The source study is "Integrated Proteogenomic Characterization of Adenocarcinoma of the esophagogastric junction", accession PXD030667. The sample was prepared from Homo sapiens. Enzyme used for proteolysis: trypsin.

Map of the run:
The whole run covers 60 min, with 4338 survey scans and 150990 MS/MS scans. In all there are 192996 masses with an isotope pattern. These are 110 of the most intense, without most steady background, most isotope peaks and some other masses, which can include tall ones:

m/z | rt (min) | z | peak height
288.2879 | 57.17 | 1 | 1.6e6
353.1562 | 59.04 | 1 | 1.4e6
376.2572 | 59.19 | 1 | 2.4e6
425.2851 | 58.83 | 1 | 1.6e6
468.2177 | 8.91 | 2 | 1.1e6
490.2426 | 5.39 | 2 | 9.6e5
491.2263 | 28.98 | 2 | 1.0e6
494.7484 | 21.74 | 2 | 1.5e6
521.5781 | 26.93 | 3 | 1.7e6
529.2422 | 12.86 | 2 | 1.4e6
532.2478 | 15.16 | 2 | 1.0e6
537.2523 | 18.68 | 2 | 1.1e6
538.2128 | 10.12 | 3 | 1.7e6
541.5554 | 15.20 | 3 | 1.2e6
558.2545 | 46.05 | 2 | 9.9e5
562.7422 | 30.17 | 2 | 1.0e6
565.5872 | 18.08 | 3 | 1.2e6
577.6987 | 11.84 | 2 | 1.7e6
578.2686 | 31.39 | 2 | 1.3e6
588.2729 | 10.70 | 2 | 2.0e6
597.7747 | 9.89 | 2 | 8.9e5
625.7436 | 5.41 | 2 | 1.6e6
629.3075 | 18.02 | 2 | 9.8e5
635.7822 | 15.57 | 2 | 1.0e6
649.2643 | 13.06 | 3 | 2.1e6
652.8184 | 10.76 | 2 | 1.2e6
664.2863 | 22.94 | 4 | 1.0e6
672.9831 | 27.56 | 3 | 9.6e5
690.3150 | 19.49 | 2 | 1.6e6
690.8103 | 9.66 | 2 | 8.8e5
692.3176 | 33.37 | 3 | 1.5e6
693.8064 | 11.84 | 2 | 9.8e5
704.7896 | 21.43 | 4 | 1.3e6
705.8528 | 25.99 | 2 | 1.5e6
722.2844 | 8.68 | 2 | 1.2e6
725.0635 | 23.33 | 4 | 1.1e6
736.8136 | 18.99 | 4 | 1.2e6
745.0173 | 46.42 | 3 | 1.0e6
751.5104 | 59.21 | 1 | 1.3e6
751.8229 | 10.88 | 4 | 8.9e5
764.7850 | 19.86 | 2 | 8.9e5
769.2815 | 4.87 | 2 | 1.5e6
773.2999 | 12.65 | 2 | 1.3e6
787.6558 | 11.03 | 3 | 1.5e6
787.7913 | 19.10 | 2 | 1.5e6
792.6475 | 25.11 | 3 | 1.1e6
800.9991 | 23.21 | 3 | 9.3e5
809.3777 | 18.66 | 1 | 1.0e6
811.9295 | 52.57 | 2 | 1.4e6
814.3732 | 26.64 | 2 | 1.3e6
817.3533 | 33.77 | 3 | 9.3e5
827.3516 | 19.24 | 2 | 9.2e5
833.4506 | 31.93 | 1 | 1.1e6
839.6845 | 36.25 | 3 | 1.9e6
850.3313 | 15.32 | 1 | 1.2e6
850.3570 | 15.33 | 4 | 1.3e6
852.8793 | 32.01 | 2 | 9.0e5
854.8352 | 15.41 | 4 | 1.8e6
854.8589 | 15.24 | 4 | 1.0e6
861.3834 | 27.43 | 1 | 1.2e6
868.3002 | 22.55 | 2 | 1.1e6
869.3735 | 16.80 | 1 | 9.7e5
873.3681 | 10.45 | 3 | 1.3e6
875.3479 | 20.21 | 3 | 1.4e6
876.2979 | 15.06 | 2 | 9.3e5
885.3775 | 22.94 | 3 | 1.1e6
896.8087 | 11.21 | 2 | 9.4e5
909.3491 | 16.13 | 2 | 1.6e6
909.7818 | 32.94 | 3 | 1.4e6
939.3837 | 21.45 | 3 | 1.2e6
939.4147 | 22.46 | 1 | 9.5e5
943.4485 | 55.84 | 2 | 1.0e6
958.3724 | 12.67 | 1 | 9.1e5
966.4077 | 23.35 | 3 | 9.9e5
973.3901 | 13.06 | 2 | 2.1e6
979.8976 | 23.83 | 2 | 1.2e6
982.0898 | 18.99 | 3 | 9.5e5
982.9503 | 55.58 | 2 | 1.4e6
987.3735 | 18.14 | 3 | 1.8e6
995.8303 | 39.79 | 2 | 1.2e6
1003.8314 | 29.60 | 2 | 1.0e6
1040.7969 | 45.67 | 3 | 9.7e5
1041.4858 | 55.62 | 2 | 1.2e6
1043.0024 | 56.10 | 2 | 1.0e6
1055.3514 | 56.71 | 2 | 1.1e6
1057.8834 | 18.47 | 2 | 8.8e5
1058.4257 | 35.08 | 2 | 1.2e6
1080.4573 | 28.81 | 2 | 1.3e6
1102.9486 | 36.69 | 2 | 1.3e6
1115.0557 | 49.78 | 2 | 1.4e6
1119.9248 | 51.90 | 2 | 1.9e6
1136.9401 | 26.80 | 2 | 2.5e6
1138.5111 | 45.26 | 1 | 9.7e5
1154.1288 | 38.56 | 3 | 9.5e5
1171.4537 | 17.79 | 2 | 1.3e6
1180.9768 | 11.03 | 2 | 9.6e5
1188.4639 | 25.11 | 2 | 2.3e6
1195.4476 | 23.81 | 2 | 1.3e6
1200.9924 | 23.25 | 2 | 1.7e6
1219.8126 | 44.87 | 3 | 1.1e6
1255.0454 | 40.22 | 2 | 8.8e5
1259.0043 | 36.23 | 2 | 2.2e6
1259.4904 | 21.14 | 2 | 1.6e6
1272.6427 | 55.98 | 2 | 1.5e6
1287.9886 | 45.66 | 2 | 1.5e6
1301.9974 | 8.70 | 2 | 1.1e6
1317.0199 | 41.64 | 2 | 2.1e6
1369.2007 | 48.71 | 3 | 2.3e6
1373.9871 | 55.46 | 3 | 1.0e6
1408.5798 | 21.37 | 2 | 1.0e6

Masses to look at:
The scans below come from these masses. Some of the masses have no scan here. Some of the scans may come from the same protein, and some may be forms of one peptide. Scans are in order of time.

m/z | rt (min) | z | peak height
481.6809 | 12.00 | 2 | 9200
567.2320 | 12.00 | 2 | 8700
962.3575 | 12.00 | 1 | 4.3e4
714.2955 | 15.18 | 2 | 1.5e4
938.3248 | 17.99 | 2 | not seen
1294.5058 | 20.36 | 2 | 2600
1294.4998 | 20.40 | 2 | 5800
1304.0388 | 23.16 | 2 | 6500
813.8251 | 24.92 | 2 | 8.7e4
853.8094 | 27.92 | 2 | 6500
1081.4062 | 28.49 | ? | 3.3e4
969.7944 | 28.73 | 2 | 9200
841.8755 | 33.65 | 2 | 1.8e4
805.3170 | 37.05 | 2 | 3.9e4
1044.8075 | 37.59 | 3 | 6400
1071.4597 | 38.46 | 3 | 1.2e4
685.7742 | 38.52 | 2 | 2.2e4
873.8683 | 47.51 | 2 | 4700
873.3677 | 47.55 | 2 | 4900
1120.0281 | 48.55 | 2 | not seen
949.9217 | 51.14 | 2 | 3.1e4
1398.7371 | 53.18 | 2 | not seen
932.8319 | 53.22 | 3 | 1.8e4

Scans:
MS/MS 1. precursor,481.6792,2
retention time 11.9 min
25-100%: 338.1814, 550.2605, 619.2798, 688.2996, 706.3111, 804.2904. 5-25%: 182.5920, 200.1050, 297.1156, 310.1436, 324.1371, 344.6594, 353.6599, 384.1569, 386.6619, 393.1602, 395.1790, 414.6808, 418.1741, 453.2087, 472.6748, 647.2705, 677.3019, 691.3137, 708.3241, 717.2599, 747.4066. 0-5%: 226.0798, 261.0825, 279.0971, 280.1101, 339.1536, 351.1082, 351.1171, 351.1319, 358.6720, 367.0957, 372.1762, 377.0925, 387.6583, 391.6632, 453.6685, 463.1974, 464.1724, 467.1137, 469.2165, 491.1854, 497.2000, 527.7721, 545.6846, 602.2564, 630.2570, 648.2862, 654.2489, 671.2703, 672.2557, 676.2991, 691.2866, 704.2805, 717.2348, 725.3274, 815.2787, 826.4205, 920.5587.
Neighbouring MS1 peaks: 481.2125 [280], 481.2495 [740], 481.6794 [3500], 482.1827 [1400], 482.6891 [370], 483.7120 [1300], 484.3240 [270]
Annotated peaks: 279.0971 = DY internal; 310.1436 = y5-H3PO4++; 338.1814 = y2; 353.6599 = y6-H3PO4++; 453.2087 = y3; 467.1137 = SS(ph)PD internal; 472.6748 = precursor-H2O++; 550.2605 = y4; 619.2798 = y5-H3PO4; 706.3111 = y6-H3PO4; 717.2599 = y5; 804.2904 = y6
Peptide: GTSS(ph)PDYR, confident, 99%

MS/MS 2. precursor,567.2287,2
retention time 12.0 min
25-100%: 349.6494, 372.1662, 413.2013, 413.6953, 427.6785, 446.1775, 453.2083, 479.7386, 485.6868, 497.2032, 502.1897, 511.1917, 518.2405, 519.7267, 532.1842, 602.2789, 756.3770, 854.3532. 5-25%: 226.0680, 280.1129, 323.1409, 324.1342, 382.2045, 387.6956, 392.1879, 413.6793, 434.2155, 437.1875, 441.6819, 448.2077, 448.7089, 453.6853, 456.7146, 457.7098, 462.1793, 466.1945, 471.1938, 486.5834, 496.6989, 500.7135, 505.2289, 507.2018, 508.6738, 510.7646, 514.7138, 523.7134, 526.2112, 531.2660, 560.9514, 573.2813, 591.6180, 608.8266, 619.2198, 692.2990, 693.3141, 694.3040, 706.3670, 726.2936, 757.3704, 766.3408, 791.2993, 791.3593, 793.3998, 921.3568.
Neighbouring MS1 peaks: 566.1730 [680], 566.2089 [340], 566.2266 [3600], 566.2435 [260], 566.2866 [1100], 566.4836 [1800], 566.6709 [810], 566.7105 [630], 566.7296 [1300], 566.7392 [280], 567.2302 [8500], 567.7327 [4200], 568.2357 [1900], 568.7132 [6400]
Annotated peaks: 280.1129 = y3; 427.6785 = b7++; 434.2155 = b4-H3PO4; 471.1938 = b8++; 505.2289 = y5; 514.7138 = b9++; 518.2405 = precursor-H3PO4++; 531.2660 = b5-H3PO4; 532.1842 = b4; 602.2789 = y6; 726.2936 = b6; 756.3770 = b7-H3PO4; 854.3532 = b7
Peptide: LNHS(ph)PPQSSS, confident, 98%

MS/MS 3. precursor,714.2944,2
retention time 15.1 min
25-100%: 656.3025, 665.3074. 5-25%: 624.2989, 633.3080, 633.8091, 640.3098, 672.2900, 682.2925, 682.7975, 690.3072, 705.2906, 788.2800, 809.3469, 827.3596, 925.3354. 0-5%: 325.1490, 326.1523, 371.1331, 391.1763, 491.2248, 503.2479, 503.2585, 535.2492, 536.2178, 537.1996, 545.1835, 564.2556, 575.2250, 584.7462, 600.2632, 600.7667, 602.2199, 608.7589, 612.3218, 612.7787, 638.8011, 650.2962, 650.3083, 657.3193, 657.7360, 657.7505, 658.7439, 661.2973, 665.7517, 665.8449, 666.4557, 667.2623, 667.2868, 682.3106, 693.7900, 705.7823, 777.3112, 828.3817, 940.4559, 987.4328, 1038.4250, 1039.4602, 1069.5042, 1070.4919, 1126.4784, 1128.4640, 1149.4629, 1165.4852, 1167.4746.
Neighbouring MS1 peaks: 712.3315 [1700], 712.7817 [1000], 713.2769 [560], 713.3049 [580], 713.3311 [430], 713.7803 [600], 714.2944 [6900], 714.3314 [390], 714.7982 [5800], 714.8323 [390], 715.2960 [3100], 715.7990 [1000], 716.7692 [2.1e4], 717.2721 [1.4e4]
Annotated peaks: 371.1331 = y3; 503.2585 = b4; 535.2492 = y11-H3PO4++; 575.2250 = y11-H2O++; 602.2199 = y6; 608.7589 = y12-H3PO4++; 612.3218 = a5; 640.3098 = b5; 657.7505 = y12++; 665.3074 = precursor-H3PO4++; 690.3072 = y8-H3PO4; 705.2906 = precursor-H2O++; 705.7823 = precursor-NH3++; 788.2800 = y8; 827.3596 = y9-H3PO4; 925.3354 = y9; 940.4559 = y10-H3PO4; 1038.4250 = y10; 1039.4602 = b10-H2O; 1069.5042 = y11-H3PO4; 1126.4784 = b11-H3PO4; 1149.4629 = y11-H2O; 1167.4746 = y11
Peptide: LM(ox)ELHGEGSSS(ph)GK, leaning, 65%; else LM(ox)ELHGEGSS(ph)SGK, doubtful, 20%; else LM(ox)ELHGEGS(ph)SSGK, doubtful, 15%

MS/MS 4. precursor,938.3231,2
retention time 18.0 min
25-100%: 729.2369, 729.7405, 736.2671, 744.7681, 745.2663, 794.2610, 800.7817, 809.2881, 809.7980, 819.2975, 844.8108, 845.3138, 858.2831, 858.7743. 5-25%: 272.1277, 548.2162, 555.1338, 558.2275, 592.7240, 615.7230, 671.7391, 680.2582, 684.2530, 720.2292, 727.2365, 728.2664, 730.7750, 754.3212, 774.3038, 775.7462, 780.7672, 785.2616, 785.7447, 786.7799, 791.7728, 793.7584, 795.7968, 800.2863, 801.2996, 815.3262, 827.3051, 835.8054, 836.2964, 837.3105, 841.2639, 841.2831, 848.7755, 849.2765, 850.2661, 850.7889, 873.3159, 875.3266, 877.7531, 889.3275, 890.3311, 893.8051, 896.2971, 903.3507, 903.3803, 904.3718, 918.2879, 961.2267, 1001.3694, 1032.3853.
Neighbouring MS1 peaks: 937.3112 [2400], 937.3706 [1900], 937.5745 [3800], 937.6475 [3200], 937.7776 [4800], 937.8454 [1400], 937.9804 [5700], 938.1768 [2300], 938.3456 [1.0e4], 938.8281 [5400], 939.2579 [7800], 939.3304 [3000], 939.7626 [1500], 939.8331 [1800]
Annotated peaks: 272.1277 = y3-H2O; 548.2162 = y5; 555.1338 = EEES(ph) internal; 558.2275 = b4; 615.7230 = b10-H3PO4++; 680.2582 = b11-H3PO4++; 720.2292 = b11-H2O++; 729.2369 = b11++; 729.7405 = b11++ M+1; 744.7681 = b12-H3PO4++; 745.2663 = b12-H3PO4++ M+1; 774.3038 = b6; 793.7584 = b12++; 809.2881 = b13-H3PO4++; 844.8108 = b14-H3PO4++; 845.3138 = b14-H3PO4++ M+1; 849.2765 = b13-H2O++; 858.2831 = b13++; 875.3266 = y8-H3PO4; 889.3275 = precursor-H3PO4++; 893.8051 = b14++; 903.3507 = b7; 1032.3853 = b8
Peptide: QYHESEEES(ph)EEEEAA, confident, 99%

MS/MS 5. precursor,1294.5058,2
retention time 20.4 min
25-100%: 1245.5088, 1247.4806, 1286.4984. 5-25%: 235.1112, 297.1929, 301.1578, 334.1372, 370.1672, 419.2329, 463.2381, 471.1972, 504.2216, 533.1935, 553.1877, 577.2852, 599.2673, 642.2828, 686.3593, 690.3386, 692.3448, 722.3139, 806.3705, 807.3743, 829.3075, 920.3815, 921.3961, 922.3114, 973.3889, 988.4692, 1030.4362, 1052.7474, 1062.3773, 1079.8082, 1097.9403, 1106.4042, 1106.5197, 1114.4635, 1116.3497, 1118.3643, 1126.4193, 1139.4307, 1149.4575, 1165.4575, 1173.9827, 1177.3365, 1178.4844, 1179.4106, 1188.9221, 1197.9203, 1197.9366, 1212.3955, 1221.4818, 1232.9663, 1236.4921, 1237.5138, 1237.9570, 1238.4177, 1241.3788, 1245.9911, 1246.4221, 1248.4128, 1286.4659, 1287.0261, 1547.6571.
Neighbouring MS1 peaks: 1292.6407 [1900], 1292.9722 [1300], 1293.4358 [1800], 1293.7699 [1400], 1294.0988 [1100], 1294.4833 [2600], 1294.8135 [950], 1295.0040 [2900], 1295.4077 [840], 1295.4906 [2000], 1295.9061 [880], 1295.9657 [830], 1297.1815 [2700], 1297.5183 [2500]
Annotated peaks: 235.1112 = a2; 334.1372 = b3; 577.2852 = y5; 690.3386 = b6; 920.3815 = b8; 1062.3773 = y18-H2O++; 1114.4635 = y20-H3PO4++; 1126.4193 = b10-H2O; 1245.5088 = precursor-H3PO4++
Peptide: FDALKDDDS(ph)GDHDQNEENSTQK, doubtful, 30%; else FDALKDDDSGDHDQNEENS(ph)TQK, doubtful, 20%; else FDALKDDDSGDHDQNEENST(ph)QK, doubtful, 10%

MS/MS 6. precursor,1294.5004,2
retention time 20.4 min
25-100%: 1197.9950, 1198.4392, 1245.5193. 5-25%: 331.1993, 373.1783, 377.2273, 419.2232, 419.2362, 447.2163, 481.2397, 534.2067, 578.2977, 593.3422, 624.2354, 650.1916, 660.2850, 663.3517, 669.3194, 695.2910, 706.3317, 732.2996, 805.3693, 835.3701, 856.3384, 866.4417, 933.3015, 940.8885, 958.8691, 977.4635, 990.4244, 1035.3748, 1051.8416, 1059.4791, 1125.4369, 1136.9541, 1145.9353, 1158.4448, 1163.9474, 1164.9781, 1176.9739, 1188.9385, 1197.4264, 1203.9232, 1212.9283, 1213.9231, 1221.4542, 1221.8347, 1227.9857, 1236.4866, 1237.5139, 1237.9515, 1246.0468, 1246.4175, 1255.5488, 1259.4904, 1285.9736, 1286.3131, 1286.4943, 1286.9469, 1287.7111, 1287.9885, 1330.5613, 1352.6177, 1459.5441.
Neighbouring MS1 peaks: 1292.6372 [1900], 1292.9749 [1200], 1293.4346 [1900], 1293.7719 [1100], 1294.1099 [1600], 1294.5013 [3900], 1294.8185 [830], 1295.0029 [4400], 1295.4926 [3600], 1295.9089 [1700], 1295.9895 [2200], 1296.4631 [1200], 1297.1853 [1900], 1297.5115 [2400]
Annotated peaks: 419.2232 = a4; 447.2163 = b4; 706.3317 = y6; 805.3693 = b7; 835.3701 = y7; 1059.4791 = y9-H2O; 1212.9283 = b21-NH3++; 1221.4542 = b21++; 1245.5193 = precursor-H3PO4++; 1285.9736 = precursor-NH3++
Peptide: FDALKDDDS(ph)GDHDQNEENSTQK, tentative, 55%

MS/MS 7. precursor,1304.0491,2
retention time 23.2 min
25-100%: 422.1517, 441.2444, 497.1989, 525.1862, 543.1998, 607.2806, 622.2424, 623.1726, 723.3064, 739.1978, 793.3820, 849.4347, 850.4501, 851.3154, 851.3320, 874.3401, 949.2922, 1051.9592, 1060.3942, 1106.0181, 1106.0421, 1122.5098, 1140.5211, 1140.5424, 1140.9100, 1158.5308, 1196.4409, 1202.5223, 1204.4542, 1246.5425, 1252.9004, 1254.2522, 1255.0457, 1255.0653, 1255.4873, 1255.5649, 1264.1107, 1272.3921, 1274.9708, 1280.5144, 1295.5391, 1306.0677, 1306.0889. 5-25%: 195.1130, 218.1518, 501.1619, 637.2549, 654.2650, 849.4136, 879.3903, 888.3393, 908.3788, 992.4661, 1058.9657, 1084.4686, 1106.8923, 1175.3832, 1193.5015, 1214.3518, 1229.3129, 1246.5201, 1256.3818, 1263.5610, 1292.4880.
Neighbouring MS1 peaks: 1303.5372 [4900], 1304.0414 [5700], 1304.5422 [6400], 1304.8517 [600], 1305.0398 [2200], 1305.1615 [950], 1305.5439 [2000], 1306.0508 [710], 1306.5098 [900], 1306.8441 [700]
Annotated peaks: none made
Peptide: unknown

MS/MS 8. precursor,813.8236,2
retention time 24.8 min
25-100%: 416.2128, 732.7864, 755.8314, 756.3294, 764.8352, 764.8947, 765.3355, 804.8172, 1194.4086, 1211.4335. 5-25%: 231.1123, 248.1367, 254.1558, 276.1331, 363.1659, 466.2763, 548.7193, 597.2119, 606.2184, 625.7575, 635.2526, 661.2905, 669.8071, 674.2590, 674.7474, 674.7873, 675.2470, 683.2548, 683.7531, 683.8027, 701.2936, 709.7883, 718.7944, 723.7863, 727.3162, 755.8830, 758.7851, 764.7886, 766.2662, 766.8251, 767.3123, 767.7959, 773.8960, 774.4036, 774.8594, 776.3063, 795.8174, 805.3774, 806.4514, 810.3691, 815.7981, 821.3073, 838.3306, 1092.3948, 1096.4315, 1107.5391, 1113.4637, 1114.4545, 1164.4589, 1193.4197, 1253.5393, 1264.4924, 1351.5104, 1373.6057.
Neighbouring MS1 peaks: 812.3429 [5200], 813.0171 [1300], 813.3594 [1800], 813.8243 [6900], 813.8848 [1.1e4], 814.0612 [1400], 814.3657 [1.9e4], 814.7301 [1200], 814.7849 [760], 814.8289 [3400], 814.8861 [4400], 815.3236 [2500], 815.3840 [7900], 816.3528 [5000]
Annotated peaks: 248.1367 = a2; 276.1331 = b2; 363.1659 = b3; 416.2128 = y5; 597.2119 = b10-H2O++; 606.2184 = b10++; 674.7474 = b12-NH3++; 675.2470 = b12-NH3++ M+1; 683.2548 = b12++; 683.7531 = b12++ M+1; 683.8027 = b13-H3PO4++; 723.7863 = b13-H2O++; 727.3162 = b14-H3PO4++; 732.7864 = b13++; 764.8352 = precursor-H3PO4++; 765.3355 = precursor-H3PO4++ M+1; 767.7959 = b14-NH3++; 776.3063 = b14++; 804.8172 = precursor-H2O++; 810.3691 = y8; 1092.3948 = y10; 1113.4637 = b10-H3PO4; 1193.4197 = b10-H2O; 1194.4086 = b10-NH3; 1211.4335 = b10; 1253.5393 = y13-H3PO4; 1351.5104 = y13
Peptide: QFSTAS(ph)DHEQPGVSG, fairly confident, 95%

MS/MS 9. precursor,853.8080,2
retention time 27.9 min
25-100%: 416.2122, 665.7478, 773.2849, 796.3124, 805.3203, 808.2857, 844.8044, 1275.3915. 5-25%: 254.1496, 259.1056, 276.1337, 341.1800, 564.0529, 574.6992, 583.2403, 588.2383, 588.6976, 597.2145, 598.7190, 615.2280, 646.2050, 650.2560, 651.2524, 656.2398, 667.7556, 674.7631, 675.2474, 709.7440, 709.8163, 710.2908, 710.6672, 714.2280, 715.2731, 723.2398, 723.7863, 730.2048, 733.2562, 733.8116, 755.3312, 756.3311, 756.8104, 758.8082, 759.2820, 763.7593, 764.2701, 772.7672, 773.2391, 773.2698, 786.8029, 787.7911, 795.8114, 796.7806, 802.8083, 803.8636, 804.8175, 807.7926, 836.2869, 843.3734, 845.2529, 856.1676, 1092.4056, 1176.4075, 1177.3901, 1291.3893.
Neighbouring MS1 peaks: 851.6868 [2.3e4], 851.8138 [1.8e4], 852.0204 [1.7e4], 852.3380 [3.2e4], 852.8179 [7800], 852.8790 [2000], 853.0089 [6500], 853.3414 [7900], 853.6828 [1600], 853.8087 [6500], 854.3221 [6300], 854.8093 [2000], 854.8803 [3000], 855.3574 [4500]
Relative to scan 8, this peptide measures about 79.97 Da heavier. Recurring here: that scan's b2, y5 and y10. Shifted by that mass, divided by the ion's charge: scan 8's b10 to 1291.3893, b10++ to 646.2050, b12++ to 723.2398, b13++ to 772.7672.
Annotated peaks: 254.1496 = PGV internal; 259.1056 = b2-NH3; 276.1337 = b2; 341.1800 = PGVS internal; 416.2122 = y5; 597.2145 = b5-H2O; 615.2280 = b5; 646.2050 = b10++; 714.2280 = b12-H2O++; 723.2398 = b12++; 723.7863 = b13-H3PO4++; 763.7593 = b13-H2O++; 764.2701 = b13-NH3++; 772.7672 = b13++; 773.2698 = b13++ M+1; 804.8175 = precursor-H3PO4++; 805.3203 = precursor-H3PO4++ M+1; 807.7926 = b14-NH3++; 844.8044 = precursor-H2O++; 1092.4056 = y10; 1291.3893 = b10
Peptide: QFS(ph)TAS(ph)DHEQPGVSG, leaning, 65%; else QFST(ph)AS(ph)DHEQPGVSG, doubtful, 25%

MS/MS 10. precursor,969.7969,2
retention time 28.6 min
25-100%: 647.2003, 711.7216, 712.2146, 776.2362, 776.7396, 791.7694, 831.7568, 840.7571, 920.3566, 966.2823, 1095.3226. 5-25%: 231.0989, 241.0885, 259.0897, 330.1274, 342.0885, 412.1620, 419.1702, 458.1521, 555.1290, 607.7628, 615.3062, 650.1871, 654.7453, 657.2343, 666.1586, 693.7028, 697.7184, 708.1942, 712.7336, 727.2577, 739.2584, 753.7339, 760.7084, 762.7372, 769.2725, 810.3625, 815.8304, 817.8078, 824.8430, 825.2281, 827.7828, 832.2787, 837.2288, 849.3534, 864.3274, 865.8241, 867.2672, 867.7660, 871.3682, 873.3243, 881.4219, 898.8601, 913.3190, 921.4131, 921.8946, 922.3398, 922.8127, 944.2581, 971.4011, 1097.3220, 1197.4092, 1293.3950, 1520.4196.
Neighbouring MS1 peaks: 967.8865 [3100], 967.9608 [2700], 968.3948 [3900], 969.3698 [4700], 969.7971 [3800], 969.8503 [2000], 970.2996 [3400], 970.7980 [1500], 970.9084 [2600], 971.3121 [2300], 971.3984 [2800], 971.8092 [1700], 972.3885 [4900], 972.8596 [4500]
Against scan 4, this peptide measures about 62.95 Da heavier. Moved by the same mass, divided by the ion's charge: scan 4's b7 to 966.2823, b8 to 1095.3226, b11++ to 760.7084, b12++ to 825.2281.
Annotated peaks: 330.1274 = EEA internal; 412.1620 = b3; 419.1702 = y4; 555.1290 = ES(ph)EE internal; 647.2003 = b10-H3PO4++; 708.1942 = b5; 711.7216 = b11-H3PO4++; 739.2584 = b6-H3PO4; 760.7084 = b11++; 776.2362 = b12-H3PO4++; 825.2281 = b12++; 837.2288 = b6; 840.7571 = b13-H3PO4++; 966.2823 = b7; 1095.3226 = b8; 1293.3950 = b10-H3PO4; 1520.4196 = b11
Peptide: (pyro)-QYHES(ph)EEES(ph)EEEEAA, leaning, 80%; else (pyro)-QY(ph)HESEEES(ph)EEEEAA, doubtful, 15%

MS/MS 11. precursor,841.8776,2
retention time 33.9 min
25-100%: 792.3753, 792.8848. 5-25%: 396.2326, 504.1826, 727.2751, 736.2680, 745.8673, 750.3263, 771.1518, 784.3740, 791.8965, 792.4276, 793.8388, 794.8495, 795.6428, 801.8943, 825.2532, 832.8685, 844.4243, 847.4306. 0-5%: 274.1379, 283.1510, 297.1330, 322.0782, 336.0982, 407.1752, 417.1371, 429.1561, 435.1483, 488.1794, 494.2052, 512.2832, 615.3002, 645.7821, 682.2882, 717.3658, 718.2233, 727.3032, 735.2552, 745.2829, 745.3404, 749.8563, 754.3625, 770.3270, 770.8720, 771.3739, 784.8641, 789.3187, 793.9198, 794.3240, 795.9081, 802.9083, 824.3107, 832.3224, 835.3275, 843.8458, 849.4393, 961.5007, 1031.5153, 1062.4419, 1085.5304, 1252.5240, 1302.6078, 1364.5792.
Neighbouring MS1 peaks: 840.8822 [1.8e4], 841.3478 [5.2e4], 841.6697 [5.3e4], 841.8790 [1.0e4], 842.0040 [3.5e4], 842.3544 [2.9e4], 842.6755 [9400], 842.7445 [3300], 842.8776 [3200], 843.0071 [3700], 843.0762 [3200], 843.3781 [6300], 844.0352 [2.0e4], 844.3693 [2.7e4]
Annotated peaks: none made
Peptide: no reliable match

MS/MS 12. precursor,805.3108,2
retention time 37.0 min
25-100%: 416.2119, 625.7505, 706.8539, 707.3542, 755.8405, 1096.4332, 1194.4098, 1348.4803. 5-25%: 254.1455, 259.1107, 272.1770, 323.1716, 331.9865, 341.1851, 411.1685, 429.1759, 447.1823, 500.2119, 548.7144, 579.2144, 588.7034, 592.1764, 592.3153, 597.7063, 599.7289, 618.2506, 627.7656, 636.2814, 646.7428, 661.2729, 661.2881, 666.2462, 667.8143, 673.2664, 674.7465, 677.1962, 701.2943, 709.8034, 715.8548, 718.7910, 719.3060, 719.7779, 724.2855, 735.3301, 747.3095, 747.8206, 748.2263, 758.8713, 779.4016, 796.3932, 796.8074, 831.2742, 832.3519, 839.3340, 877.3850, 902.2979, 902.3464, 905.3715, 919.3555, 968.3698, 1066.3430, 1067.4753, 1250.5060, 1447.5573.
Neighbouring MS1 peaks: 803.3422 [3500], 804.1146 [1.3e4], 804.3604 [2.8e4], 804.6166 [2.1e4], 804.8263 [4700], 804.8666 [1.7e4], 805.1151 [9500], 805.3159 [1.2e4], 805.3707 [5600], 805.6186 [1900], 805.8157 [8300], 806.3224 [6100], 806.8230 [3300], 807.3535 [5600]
Compared with scan 8, the neutral mass is about 17.03 Da lighter. Recurring here: scan 8's y5. Shifted by that mass, divided by the ion's charge: scan 8's b2 to 259.1107, b10 to 1194.4098, b10++ to 597.7063, b12++ to 674.7465, b13++ to 724.2855.
Annotated peaks: 259.1107 = b2; 416.2119 = y5; 429.1759 = b4-H2O; 447.1823 = b4; 500.2119 = b5-H2O; 548.7144 = b10-H3PO4++; 588.7034 = b10-H2O++; 597.7063 = b10++; 625.7505 = b12-H3PO4++; 674.7465 = b12++; 724.2855 = b13++; 796.8074 = precursor-NH3++; 839.3340 = b8-H3PO4; 968.3698 = b9-H3PO4; 1066.3430 = b9; 1096.4332 = b10-H3PO4; 1194.4098 = b10; 1250.5060 = b12-H3PO4; 1348.4803 = b12; 1447.5573 = b13
Peptide: (pyro)-QFSTAS(ph)DHEQPGVSG, tentative, 60%; else (pyro)-QFS(ph)TASDHEQPGVSG, doubtful, 20%; else (pyro)-QFST(ph)ASDHEQPGVSG, doubtful, 15%

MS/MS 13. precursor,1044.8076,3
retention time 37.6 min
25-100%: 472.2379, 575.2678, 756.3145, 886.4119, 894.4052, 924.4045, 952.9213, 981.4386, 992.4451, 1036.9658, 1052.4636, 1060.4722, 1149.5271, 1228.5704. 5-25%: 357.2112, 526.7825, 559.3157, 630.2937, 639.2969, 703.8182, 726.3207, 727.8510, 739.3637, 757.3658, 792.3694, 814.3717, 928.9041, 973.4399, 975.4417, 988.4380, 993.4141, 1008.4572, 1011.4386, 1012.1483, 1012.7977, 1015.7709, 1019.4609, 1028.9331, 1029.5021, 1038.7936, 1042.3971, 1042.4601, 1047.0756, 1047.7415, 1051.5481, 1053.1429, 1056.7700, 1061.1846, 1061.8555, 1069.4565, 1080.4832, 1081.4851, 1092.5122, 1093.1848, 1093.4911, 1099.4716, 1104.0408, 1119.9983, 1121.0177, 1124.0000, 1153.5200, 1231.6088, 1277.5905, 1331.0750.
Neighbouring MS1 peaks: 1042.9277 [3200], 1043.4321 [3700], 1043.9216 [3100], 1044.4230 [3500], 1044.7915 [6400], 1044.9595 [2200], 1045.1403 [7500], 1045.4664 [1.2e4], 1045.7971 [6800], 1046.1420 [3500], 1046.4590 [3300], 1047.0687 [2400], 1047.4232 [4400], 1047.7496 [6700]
Annotated peaks: 357.2112 = b4; 472.2379 = b5; 559.3157 = y5; 575.2678 = y11++; 630.2937 = y12-H2O++; 639.2969 = y12++; 703.8182 = y13++; 726.3207 = y6; 739.3637 = b8-H2O; 757.3658 = b8; 886.4119 = b9; 894.4052 = y8; 952.9213 = y18++; 973.4399 = b10; 981.4386 = y9; 988.4380 = y19++; 1012.1483 = precursor-H3PO4+++; 1036.9658 = y20++; 1038.7936 = precursor-H2O+++; 1042.4601 = b11-H2O; 1051.5481 = y11-H3PO4; 1052.4636 = y10; 1060.4722 = b11; 1080.4832 = y21++; 1124.0000 = y22++; 1149.5271 = y11; 1228.5704 = b13; 1277.5905 = y12; 1331.0750 = y26++
Peptide: ASVVDPSTESSPAPQEGSEQPASPAS(ph)PLSSR, confident, 99%

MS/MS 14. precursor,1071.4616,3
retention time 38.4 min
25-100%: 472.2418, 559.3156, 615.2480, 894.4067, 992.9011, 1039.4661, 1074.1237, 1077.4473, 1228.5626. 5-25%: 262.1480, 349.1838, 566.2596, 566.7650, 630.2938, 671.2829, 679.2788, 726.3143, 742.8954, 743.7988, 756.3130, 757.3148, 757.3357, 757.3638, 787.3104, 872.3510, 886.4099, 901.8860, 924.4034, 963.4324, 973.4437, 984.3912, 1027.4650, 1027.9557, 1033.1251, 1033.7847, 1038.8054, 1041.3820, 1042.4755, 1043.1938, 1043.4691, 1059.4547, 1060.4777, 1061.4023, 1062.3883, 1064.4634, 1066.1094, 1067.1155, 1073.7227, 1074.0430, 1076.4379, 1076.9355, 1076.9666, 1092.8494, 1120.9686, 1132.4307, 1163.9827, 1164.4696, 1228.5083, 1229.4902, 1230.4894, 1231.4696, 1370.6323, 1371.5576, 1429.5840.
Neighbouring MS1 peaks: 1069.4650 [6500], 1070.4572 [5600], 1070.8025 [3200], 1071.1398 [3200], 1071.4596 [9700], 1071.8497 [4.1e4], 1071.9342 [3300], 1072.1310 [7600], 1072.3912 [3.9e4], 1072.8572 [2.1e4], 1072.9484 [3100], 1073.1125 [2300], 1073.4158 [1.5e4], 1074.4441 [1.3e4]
Compared with scan 13, the neutral mass is about 79.96 Da heavier. The peaks in common include that scan's b8, b9, b10, b11, b13, y5, y6 and y8. Shifted by that mass, divided by the ion's charge: scan 13's y9 to 1061.4023, y10 to 1132.4307, y11 to 1229.4902, y11++ to 615.2480, y12++ to 679.2788.
Annotated peaks: 262.1480 = y2; 349.1838 = y3; 472.2418 = b5; 559.3156 = y5; 566.2596 = y11-H3PO4++; 615.2480 = y11++; 630.2938 = y12-H3PO4++; 679.2788 = y12++; 726.3143 = y6; 743.7988 = y13++; 757.3638 = b8; 787.3104 = y14++; 886.4099 = b9; 894.4067 = y8; 963.4324 = y9-H3PO4; 973.4437 = b10; 984.3912 = y18-NH3++; 992.9011 = y18++; 1027.9557 = y20-H3PO4++; 1038.8054 = precursor-H3PO4+++; 1042.4755 = b11-H2O; 1060.4777 = b11; 1061.4023 = y9; 1076.9355 = y20++; 1132.4307 = y10; 1163.9827 = y22++; 1228.5083 = y23++; 1228.5626 = b13; 1229.4902 = y11
Peptide: ASVVDPSTESSPAPQEGSEQPAS(ph)PAS(ph)PLSSR, confident, 99%

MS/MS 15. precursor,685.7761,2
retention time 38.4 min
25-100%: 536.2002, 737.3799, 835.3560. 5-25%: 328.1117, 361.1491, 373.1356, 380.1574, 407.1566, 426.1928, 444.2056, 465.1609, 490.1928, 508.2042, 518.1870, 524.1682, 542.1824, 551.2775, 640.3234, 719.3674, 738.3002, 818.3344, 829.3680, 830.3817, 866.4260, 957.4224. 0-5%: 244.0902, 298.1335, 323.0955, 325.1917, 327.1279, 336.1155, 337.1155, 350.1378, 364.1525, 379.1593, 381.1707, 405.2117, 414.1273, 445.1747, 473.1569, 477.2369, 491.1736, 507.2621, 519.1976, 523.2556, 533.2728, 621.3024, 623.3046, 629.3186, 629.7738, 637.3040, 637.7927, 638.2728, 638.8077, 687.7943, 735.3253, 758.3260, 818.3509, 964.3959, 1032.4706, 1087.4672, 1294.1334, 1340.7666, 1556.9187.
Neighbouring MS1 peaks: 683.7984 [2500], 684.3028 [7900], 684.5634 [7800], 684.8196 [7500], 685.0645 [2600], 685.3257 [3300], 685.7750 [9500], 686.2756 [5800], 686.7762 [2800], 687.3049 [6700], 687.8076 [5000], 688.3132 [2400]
Annotated peaks: 244.0902 = b3; 336.1155 = DGY internal; 379.1593 = a4; 407.1566 = b4; 414.1273 = y3; 444.2056 = y4-H3PO4; 465.1609 = DGYE internal; 508.2042 = a5; 518.1870 = b5-H2O; 524.1682 = y4-H2O; 536.2002 = b5; 542.1824 = y4; 551.2775 = PPVQE internal; 640.3234 = y6-H3PO4; 737.3799 = y7-H3PO4; 738.3002 = y6; 818.3344 = y7-NH3; 829.3680 = b8; 835.3560 = y7; 866.4260 = y8-H3PO4; 957.4224 = b9; 964.3959 = y8
Peptide: ADGYEPPVQES(ph)V, confident, 99%

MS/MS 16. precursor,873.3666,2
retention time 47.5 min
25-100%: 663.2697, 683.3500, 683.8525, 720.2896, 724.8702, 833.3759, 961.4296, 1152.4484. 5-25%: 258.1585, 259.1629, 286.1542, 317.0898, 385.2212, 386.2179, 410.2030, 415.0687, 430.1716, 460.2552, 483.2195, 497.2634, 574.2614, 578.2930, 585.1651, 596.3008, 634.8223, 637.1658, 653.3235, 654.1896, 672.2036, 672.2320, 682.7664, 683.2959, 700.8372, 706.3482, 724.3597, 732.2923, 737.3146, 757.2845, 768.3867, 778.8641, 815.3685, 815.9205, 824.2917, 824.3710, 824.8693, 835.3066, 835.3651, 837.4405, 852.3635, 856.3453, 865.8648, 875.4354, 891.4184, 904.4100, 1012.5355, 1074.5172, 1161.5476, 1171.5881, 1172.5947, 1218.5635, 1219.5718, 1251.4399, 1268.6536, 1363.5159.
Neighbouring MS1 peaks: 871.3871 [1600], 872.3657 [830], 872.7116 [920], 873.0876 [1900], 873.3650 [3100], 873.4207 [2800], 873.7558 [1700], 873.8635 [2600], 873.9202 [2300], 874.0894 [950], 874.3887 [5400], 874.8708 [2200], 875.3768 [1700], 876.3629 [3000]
Annotated peaks: 317.0898 = b3-H3PO4; 415.0687 = b3; 430.1716 = b4-H3PO4; 585.1651 = b5; 654.1896 = b6-H2O; 663.2697 = y5; 672.2036 = b6; 700.8372 = y14-H3PO4++; 720.2896 = y6; 815.3685 = b9-H3PO4; 824.2917 = b8-H2O; 824.3710 = precursor-H3PO4++; 824.8693 = precursor-H3PO4++ M+1; 833.3759 = y7; 904.4100 = y8; 961.4296 = y9; 1074.5172 = y10; 1161.5476 = y11; 1218.5635 = y12; 1219.5718 = y12 M+1
Peptide: SC(cam)S(ph)LGSLGALGPAC(cam)C(cam)R, fairly confident, 85%; else S(ph)C(cam)SLGSLGALGPAC(cam)C(cam)R, doubtful, 10%

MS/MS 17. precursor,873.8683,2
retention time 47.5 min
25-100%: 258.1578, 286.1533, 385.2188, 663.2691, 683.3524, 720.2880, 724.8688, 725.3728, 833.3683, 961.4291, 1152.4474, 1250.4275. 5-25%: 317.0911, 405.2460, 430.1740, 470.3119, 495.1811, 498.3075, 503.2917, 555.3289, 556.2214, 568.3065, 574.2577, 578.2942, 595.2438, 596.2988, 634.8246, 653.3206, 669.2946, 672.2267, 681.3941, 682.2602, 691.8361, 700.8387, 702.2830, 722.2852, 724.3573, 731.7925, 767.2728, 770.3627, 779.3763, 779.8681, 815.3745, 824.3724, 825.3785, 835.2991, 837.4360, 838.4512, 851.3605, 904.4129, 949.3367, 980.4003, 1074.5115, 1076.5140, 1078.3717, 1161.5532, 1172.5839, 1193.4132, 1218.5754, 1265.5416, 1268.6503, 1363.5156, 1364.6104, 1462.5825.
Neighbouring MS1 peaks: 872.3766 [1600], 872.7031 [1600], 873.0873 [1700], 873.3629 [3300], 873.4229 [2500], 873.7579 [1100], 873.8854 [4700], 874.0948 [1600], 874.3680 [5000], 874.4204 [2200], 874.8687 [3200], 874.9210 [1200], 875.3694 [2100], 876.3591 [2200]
Annotated peaks: 317.0911 = b3-H3PO4; 430.1740 = b4-H3PO4; 495.1811 = y3; 663.2691 = y5; 700.8387 = y14-H3PO4++; 720.2880 = y6; 767.2728 = b7-H2O; 815.3745 = b9-H3PO4; 824.3724 = precursor-H3PO4++; 833.3683 = y7; 904.4129 = y8; 961.4291 = y9; 1074.5115 = y10; 1161.5532 = y11; 1218.5754 = y12
Peptide: SC(cam)S(ph)LGSLGALGPAC(cam)C(cam)R picked at isotope +1, fairly confident, 85%; else S(ph)C(cam)SLGSLGALGPAC(cam)C(cam)R picked at isotope +1, doubtful, 15%

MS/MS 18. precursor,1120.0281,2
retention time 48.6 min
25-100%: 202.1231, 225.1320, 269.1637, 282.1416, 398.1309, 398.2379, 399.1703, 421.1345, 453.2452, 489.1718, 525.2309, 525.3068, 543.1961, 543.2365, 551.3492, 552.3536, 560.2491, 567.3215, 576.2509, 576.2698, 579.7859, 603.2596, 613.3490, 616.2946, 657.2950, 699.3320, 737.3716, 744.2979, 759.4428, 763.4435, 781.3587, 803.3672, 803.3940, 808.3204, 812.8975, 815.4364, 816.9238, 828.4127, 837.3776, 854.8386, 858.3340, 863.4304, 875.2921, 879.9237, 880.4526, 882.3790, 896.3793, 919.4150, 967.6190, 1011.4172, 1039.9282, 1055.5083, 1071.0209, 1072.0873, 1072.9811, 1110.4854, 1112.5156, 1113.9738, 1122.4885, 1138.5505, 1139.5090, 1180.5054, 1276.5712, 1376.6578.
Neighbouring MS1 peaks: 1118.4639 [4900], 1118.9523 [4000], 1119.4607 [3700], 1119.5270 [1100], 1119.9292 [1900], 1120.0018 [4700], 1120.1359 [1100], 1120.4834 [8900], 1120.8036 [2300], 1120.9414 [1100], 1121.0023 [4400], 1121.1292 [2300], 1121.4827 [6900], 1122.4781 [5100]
Annotated peaks: 551.3492 = b5
Peptide: LPQLVDM(ox)AAQVAEGMAYMER, doubtful, 25%; else LPQLVDMAAQVAEGMAYM(ox)ER, doubtful, 5%

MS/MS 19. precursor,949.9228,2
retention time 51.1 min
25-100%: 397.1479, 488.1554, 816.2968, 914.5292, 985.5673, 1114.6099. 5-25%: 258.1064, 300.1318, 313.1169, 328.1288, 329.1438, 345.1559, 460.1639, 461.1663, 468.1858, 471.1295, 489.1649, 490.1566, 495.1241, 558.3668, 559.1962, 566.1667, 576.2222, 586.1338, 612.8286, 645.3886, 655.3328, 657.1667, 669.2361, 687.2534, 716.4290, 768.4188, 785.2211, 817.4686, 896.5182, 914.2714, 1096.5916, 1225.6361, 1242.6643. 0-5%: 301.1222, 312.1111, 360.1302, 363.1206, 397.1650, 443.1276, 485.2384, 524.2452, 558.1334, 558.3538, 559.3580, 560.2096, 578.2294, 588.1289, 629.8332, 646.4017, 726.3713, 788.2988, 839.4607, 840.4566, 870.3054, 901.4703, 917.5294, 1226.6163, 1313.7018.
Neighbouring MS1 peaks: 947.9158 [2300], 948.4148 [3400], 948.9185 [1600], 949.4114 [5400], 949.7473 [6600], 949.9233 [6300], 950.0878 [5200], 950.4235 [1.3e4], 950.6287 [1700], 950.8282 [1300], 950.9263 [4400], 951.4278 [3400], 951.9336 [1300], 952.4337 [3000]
Annotated peaks: 258.1064 = QE internal; 328.1288 = b3-H3PO4; 329.1438 = AQE internal; 360.1302 = C(cam)AQ internal; 488.1554 = b4-H3PO4; 558.3668 = y5; 559.1962 = b5-H3PO4; 586.1338 = b4; 612.8286 = y12-H2O++; 645.3886 = y6; 657.1667 = b5; 687.2534 = b6-H3PO4; 716.4290 = y7; 785.2211 = b6; 816.2968 = b7-H3PO4; 817.4686 = y8; 896.5182 = y9-H2O; 914.2714 = b7; 914.5292 = y9; 985.5673 = y10; 1096.5916 = y11-H2O; 1114.6099 = y11; 1225.6361 = y12-NH3; 1242.6643 = y12; 1313.7018 = y13
Peptide: (pyro)-QS(ph)FC(cam)AQEAPTASQGLLK, confident, 99%

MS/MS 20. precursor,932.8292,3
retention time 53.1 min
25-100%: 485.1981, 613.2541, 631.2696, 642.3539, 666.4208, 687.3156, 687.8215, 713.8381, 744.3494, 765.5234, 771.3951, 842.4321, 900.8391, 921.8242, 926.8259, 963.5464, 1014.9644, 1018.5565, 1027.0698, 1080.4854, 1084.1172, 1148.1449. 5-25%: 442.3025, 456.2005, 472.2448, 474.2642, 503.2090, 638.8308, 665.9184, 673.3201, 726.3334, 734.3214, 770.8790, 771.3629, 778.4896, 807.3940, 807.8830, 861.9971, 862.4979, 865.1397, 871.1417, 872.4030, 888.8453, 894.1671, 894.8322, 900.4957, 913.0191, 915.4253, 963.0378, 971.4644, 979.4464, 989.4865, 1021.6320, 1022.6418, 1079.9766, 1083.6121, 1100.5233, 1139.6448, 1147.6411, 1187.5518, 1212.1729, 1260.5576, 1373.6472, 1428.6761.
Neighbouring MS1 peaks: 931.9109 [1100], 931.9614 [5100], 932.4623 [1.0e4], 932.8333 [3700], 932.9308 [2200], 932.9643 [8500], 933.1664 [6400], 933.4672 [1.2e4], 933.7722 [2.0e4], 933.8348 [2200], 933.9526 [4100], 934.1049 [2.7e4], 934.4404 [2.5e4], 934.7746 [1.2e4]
Annotated peaks: 442.3025 = y4; 485.1981 = b5-H2O; 503.2090 = b5; 613.2541 = b6-H2O; 631.2696 = b6; 665.9184 = y12++; 726.3334 = b7-H2O; 744.3494 = b7; 765.5234 = y7; 778.4896 = y14++; 861.9971 = y15++; 862.4979 = y15++ M+1; 872.4030 = b8; 926.8259 = precursor-H2O+++; 963.0378 = y17++; 963.5464 = y17++ M+1; 1018.5565 = y18-NH3++; 1021.6320 = y9; 1022.6418 = y9 M+1; 1027.0698 = y18++; 1083.6121 = y19++; 1084.1172 = y19++ M+1; 1147.6411 = y20++
Peptide: EGSTQQLQTTS(ph)PKPLVQQPILPVVK, fairly confident, 85%

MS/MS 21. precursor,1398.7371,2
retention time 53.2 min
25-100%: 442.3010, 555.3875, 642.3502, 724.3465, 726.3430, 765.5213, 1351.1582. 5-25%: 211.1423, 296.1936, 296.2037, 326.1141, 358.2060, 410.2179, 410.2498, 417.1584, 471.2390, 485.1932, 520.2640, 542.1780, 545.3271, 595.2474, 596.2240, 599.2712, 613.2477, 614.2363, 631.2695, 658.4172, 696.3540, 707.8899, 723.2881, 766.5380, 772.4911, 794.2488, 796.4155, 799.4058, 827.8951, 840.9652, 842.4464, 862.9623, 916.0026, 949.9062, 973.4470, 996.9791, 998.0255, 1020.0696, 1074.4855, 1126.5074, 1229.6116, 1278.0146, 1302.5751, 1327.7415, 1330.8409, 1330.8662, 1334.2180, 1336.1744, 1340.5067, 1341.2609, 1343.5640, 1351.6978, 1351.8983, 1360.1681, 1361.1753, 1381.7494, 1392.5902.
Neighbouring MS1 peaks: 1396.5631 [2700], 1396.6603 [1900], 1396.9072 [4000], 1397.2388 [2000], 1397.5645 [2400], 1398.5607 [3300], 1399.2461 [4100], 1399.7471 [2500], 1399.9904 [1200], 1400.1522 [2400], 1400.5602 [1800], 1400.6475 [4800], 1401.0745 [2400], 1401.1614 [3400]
The same neutral mass as scan 20, in a different charge state and at about the same time. Recurring here: scan 20's b6, y4 and y7.
Annotated peaks: 296.1936 = PVV internal; 442.3010 = y4; 485.1932 = b5-H2O; 555.3875 = y5; 613.2477 = b6-H2O; 614.2363 = b6-NH3; 631.2695 = b6; 726.3430 = b7-H2O; 765.5213 = y7; 973.4470 = b9; 1074.4855 = b10; 1330.8409 = y12; 1334.2180 = y24++
Peptide: EGSTQQLQTTS(ph)PKPLVQQPILPVVK, leaning, 65%; else EGSTQQLQTT(ph)SPKPLVQQPILPVVK, doubtful, 15%; else EGSTQQLQT(ph)TSPKPLVQQPILPVVK, doubtful, 10%

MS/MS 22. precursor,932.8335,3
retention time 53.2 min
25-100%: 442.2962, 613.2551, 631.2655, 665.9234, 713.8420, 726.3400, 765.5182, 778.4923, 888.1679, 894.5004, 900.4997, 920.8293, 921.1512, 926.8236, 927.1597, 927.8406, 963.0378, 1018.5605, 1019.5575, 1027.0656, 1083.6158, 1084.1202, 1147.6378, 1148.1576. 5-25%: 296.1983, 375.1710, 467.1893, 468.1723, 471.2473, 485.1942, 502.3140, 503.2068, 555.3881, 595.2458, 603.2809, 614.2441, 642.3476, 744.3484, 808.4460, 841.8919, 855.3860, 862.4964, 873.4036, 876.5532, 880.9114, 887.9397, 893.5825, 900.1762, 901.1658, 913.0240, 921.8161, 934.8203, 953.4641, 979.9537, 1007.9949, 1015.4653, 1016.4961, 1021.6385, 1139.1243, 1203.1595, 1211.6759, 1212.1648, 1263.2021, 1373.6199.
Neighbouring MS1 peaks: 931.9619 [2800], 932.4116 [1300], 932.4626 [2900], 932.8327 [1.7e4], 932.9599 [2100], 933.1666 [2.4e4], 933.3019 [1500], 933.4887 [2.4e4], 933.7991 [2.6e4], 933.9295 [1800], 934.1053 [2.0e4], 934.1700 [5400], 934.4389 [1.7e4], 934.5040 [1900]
Same precursor as scan 20 and at about the same time. The peaks in common include that scan's y7, y9, y12++, y14++, y17++, y18++, y19++ and y20++.
Annotated peaks: 442.2962 = y4; 485.1942 = b5-H2O; 503.2068 = b5; 555.3881 = y5; 613.2551 = b6-H2O; 614.2441 = b6-NH3; 631.2655 = b6; 665.9234 = y12++; 726.3400 = b7-H2O; 744.3484 = b7; 765.5182 = y7; 778.4923 = y14++; 855.3860 = b8-NH3; 876.5532 = y8-NH3; 893.5825 = y8; 900.1762 = precursor-H3PO4+++; 926.8236 = precursor-H2O+++; 927.1597 = precursor-NH3+++; 963.0378 = y17++; 1007.9949 = b18-NH3++; 1016.4961 = b18++; 1018.5605 = y18-NH3++; 1021.6385 = y9; 1027.0656 = y18++; 1083.6158 = y19++; 1084.1202 = y19++ M+1; 1139.1243 = y20-NH3++; 1147.6378 = y20++; 1203.1595 = y21-NH3++; 1211.6759 = y21++
Peptide: EGSTQQLQTTS(ph)PKPLVQQPILPVVK, leaning, 75%; else EGSTQQLQT(ph)TSPKPLVQQPILPVVK, doubtful, 10%; else EGSTQQLQTT(ph)SPKPLVQQPILPVVK, doubtful, 10%

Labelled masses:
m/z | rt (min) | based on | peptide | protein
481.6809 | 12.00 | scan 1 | GTSS(ph)PDYR | TBC1D9B
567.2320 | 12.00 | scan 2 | LNHS(ph)PPQSSS | RBM26 (or a close relative)
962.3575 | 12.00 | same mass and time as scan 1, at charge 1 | GTSS(ph)PDYR | TBC1D9B
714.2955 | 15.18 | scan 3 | LM(ox)ELHGEGSSS(ph)GK (site uncertain) | RPS3A
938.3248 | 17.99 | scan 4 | QYHESEEES(ph)EEEEAA | EIF1AD
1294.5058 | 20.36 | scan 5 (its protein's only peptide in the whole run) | FDALKDDDS(ph)GDHDQNEENSTQK (only a guess) | EIF4E2, if the peptide is right (rests on one peptide)
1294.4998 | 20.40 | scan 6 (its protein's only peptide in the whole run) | FDALKDDDS(ph)GDHDQNEENSTQK (uncertain) | EIF4E2, if the peptide is right (rests on one peptide)
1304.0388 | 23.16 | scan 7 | not assigned | -
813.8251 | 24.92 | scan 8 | QFSTAS(ph)DHEQPGVSG | TBC1D9B
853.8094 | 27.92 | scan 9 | QFS(ph)TAS(ph)DHEQPGVSG (site uncertain) | TBC1D9B
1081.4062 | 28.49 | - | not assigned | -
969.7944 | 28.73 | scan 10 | (pyro)-QYHES(ph)EEES(ph)EEEEAA (site uncertain) | EIF1AD
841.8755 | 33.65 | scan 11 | not assigned | -
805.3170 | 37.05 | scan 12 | (pyro)-QFSTAS(ph)DHEQPGVSG (site uncertain) | TBC1D9B
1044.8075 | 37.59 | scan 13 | ASVVDPSTESSPAPQEGSEQPASPAS(ph)PLSSR | TBC1D9B
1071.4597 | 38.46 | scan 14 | ASVVDPSTESSPAPQEGSEQPAS(ph)PAS(ph)PLSSR | TBC1D9B
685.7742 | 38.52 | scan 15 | ADGYEPPVQES(ph)V | RPS3A
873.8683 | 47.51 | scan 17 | SC(cam)S(ph)LGSLGALGPAC(cam)C(cam)R picked at isotope +1 (site uncertain) | TARBP2
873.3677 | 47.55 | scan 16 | SC(cam)S(ph)LGSLGALGPAC(cam)C(cam)R (site uncertain) | TARBP2
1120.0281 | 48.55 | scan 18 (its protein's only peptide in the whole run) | LPQLVDM(ox)AAQVAEGMAYMER (only a guess) | FGR, if the peptide is right (rests on one peptide)
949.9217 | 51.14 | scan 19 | (pyro)-QS(ph)FC(cam)AQEAPTASQGLLK | TBC1D9B
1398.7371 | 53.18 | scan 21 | EGSTQQLQTTS(ph)PKPLVQQPILPVVK (site uncertain) | RBM26
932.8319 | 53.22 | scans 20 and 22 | EGSTQQLQTTS(ph)PKPLVQQPILPVVK | RBM26

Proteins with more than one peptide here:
- Scans 1, 8, 9, 12, 13, 14 and 19: 4 peptides of TBC1 domain family member 9B (TBC1D9B, Q66K14). These scans cover residues 410-457, 992-999 and 1236-1250 of its 1250 residues.
- Scans 2, 20, 21 and 22: 2 peptides of Isoform 3 of RNA-binding protein 26 (RBM26, Q5T8P6-3). These scans cover residues 124-133 and 606-630 of its 980 residues. 1 of the peptides could also come from a close relative.
- Scans 3 and 15: 2 peptides of Small ribosomal subunit protein eS1 (RPS3A, P61247). These scans cover residues 228-240 and 253-264 of its 264 residues.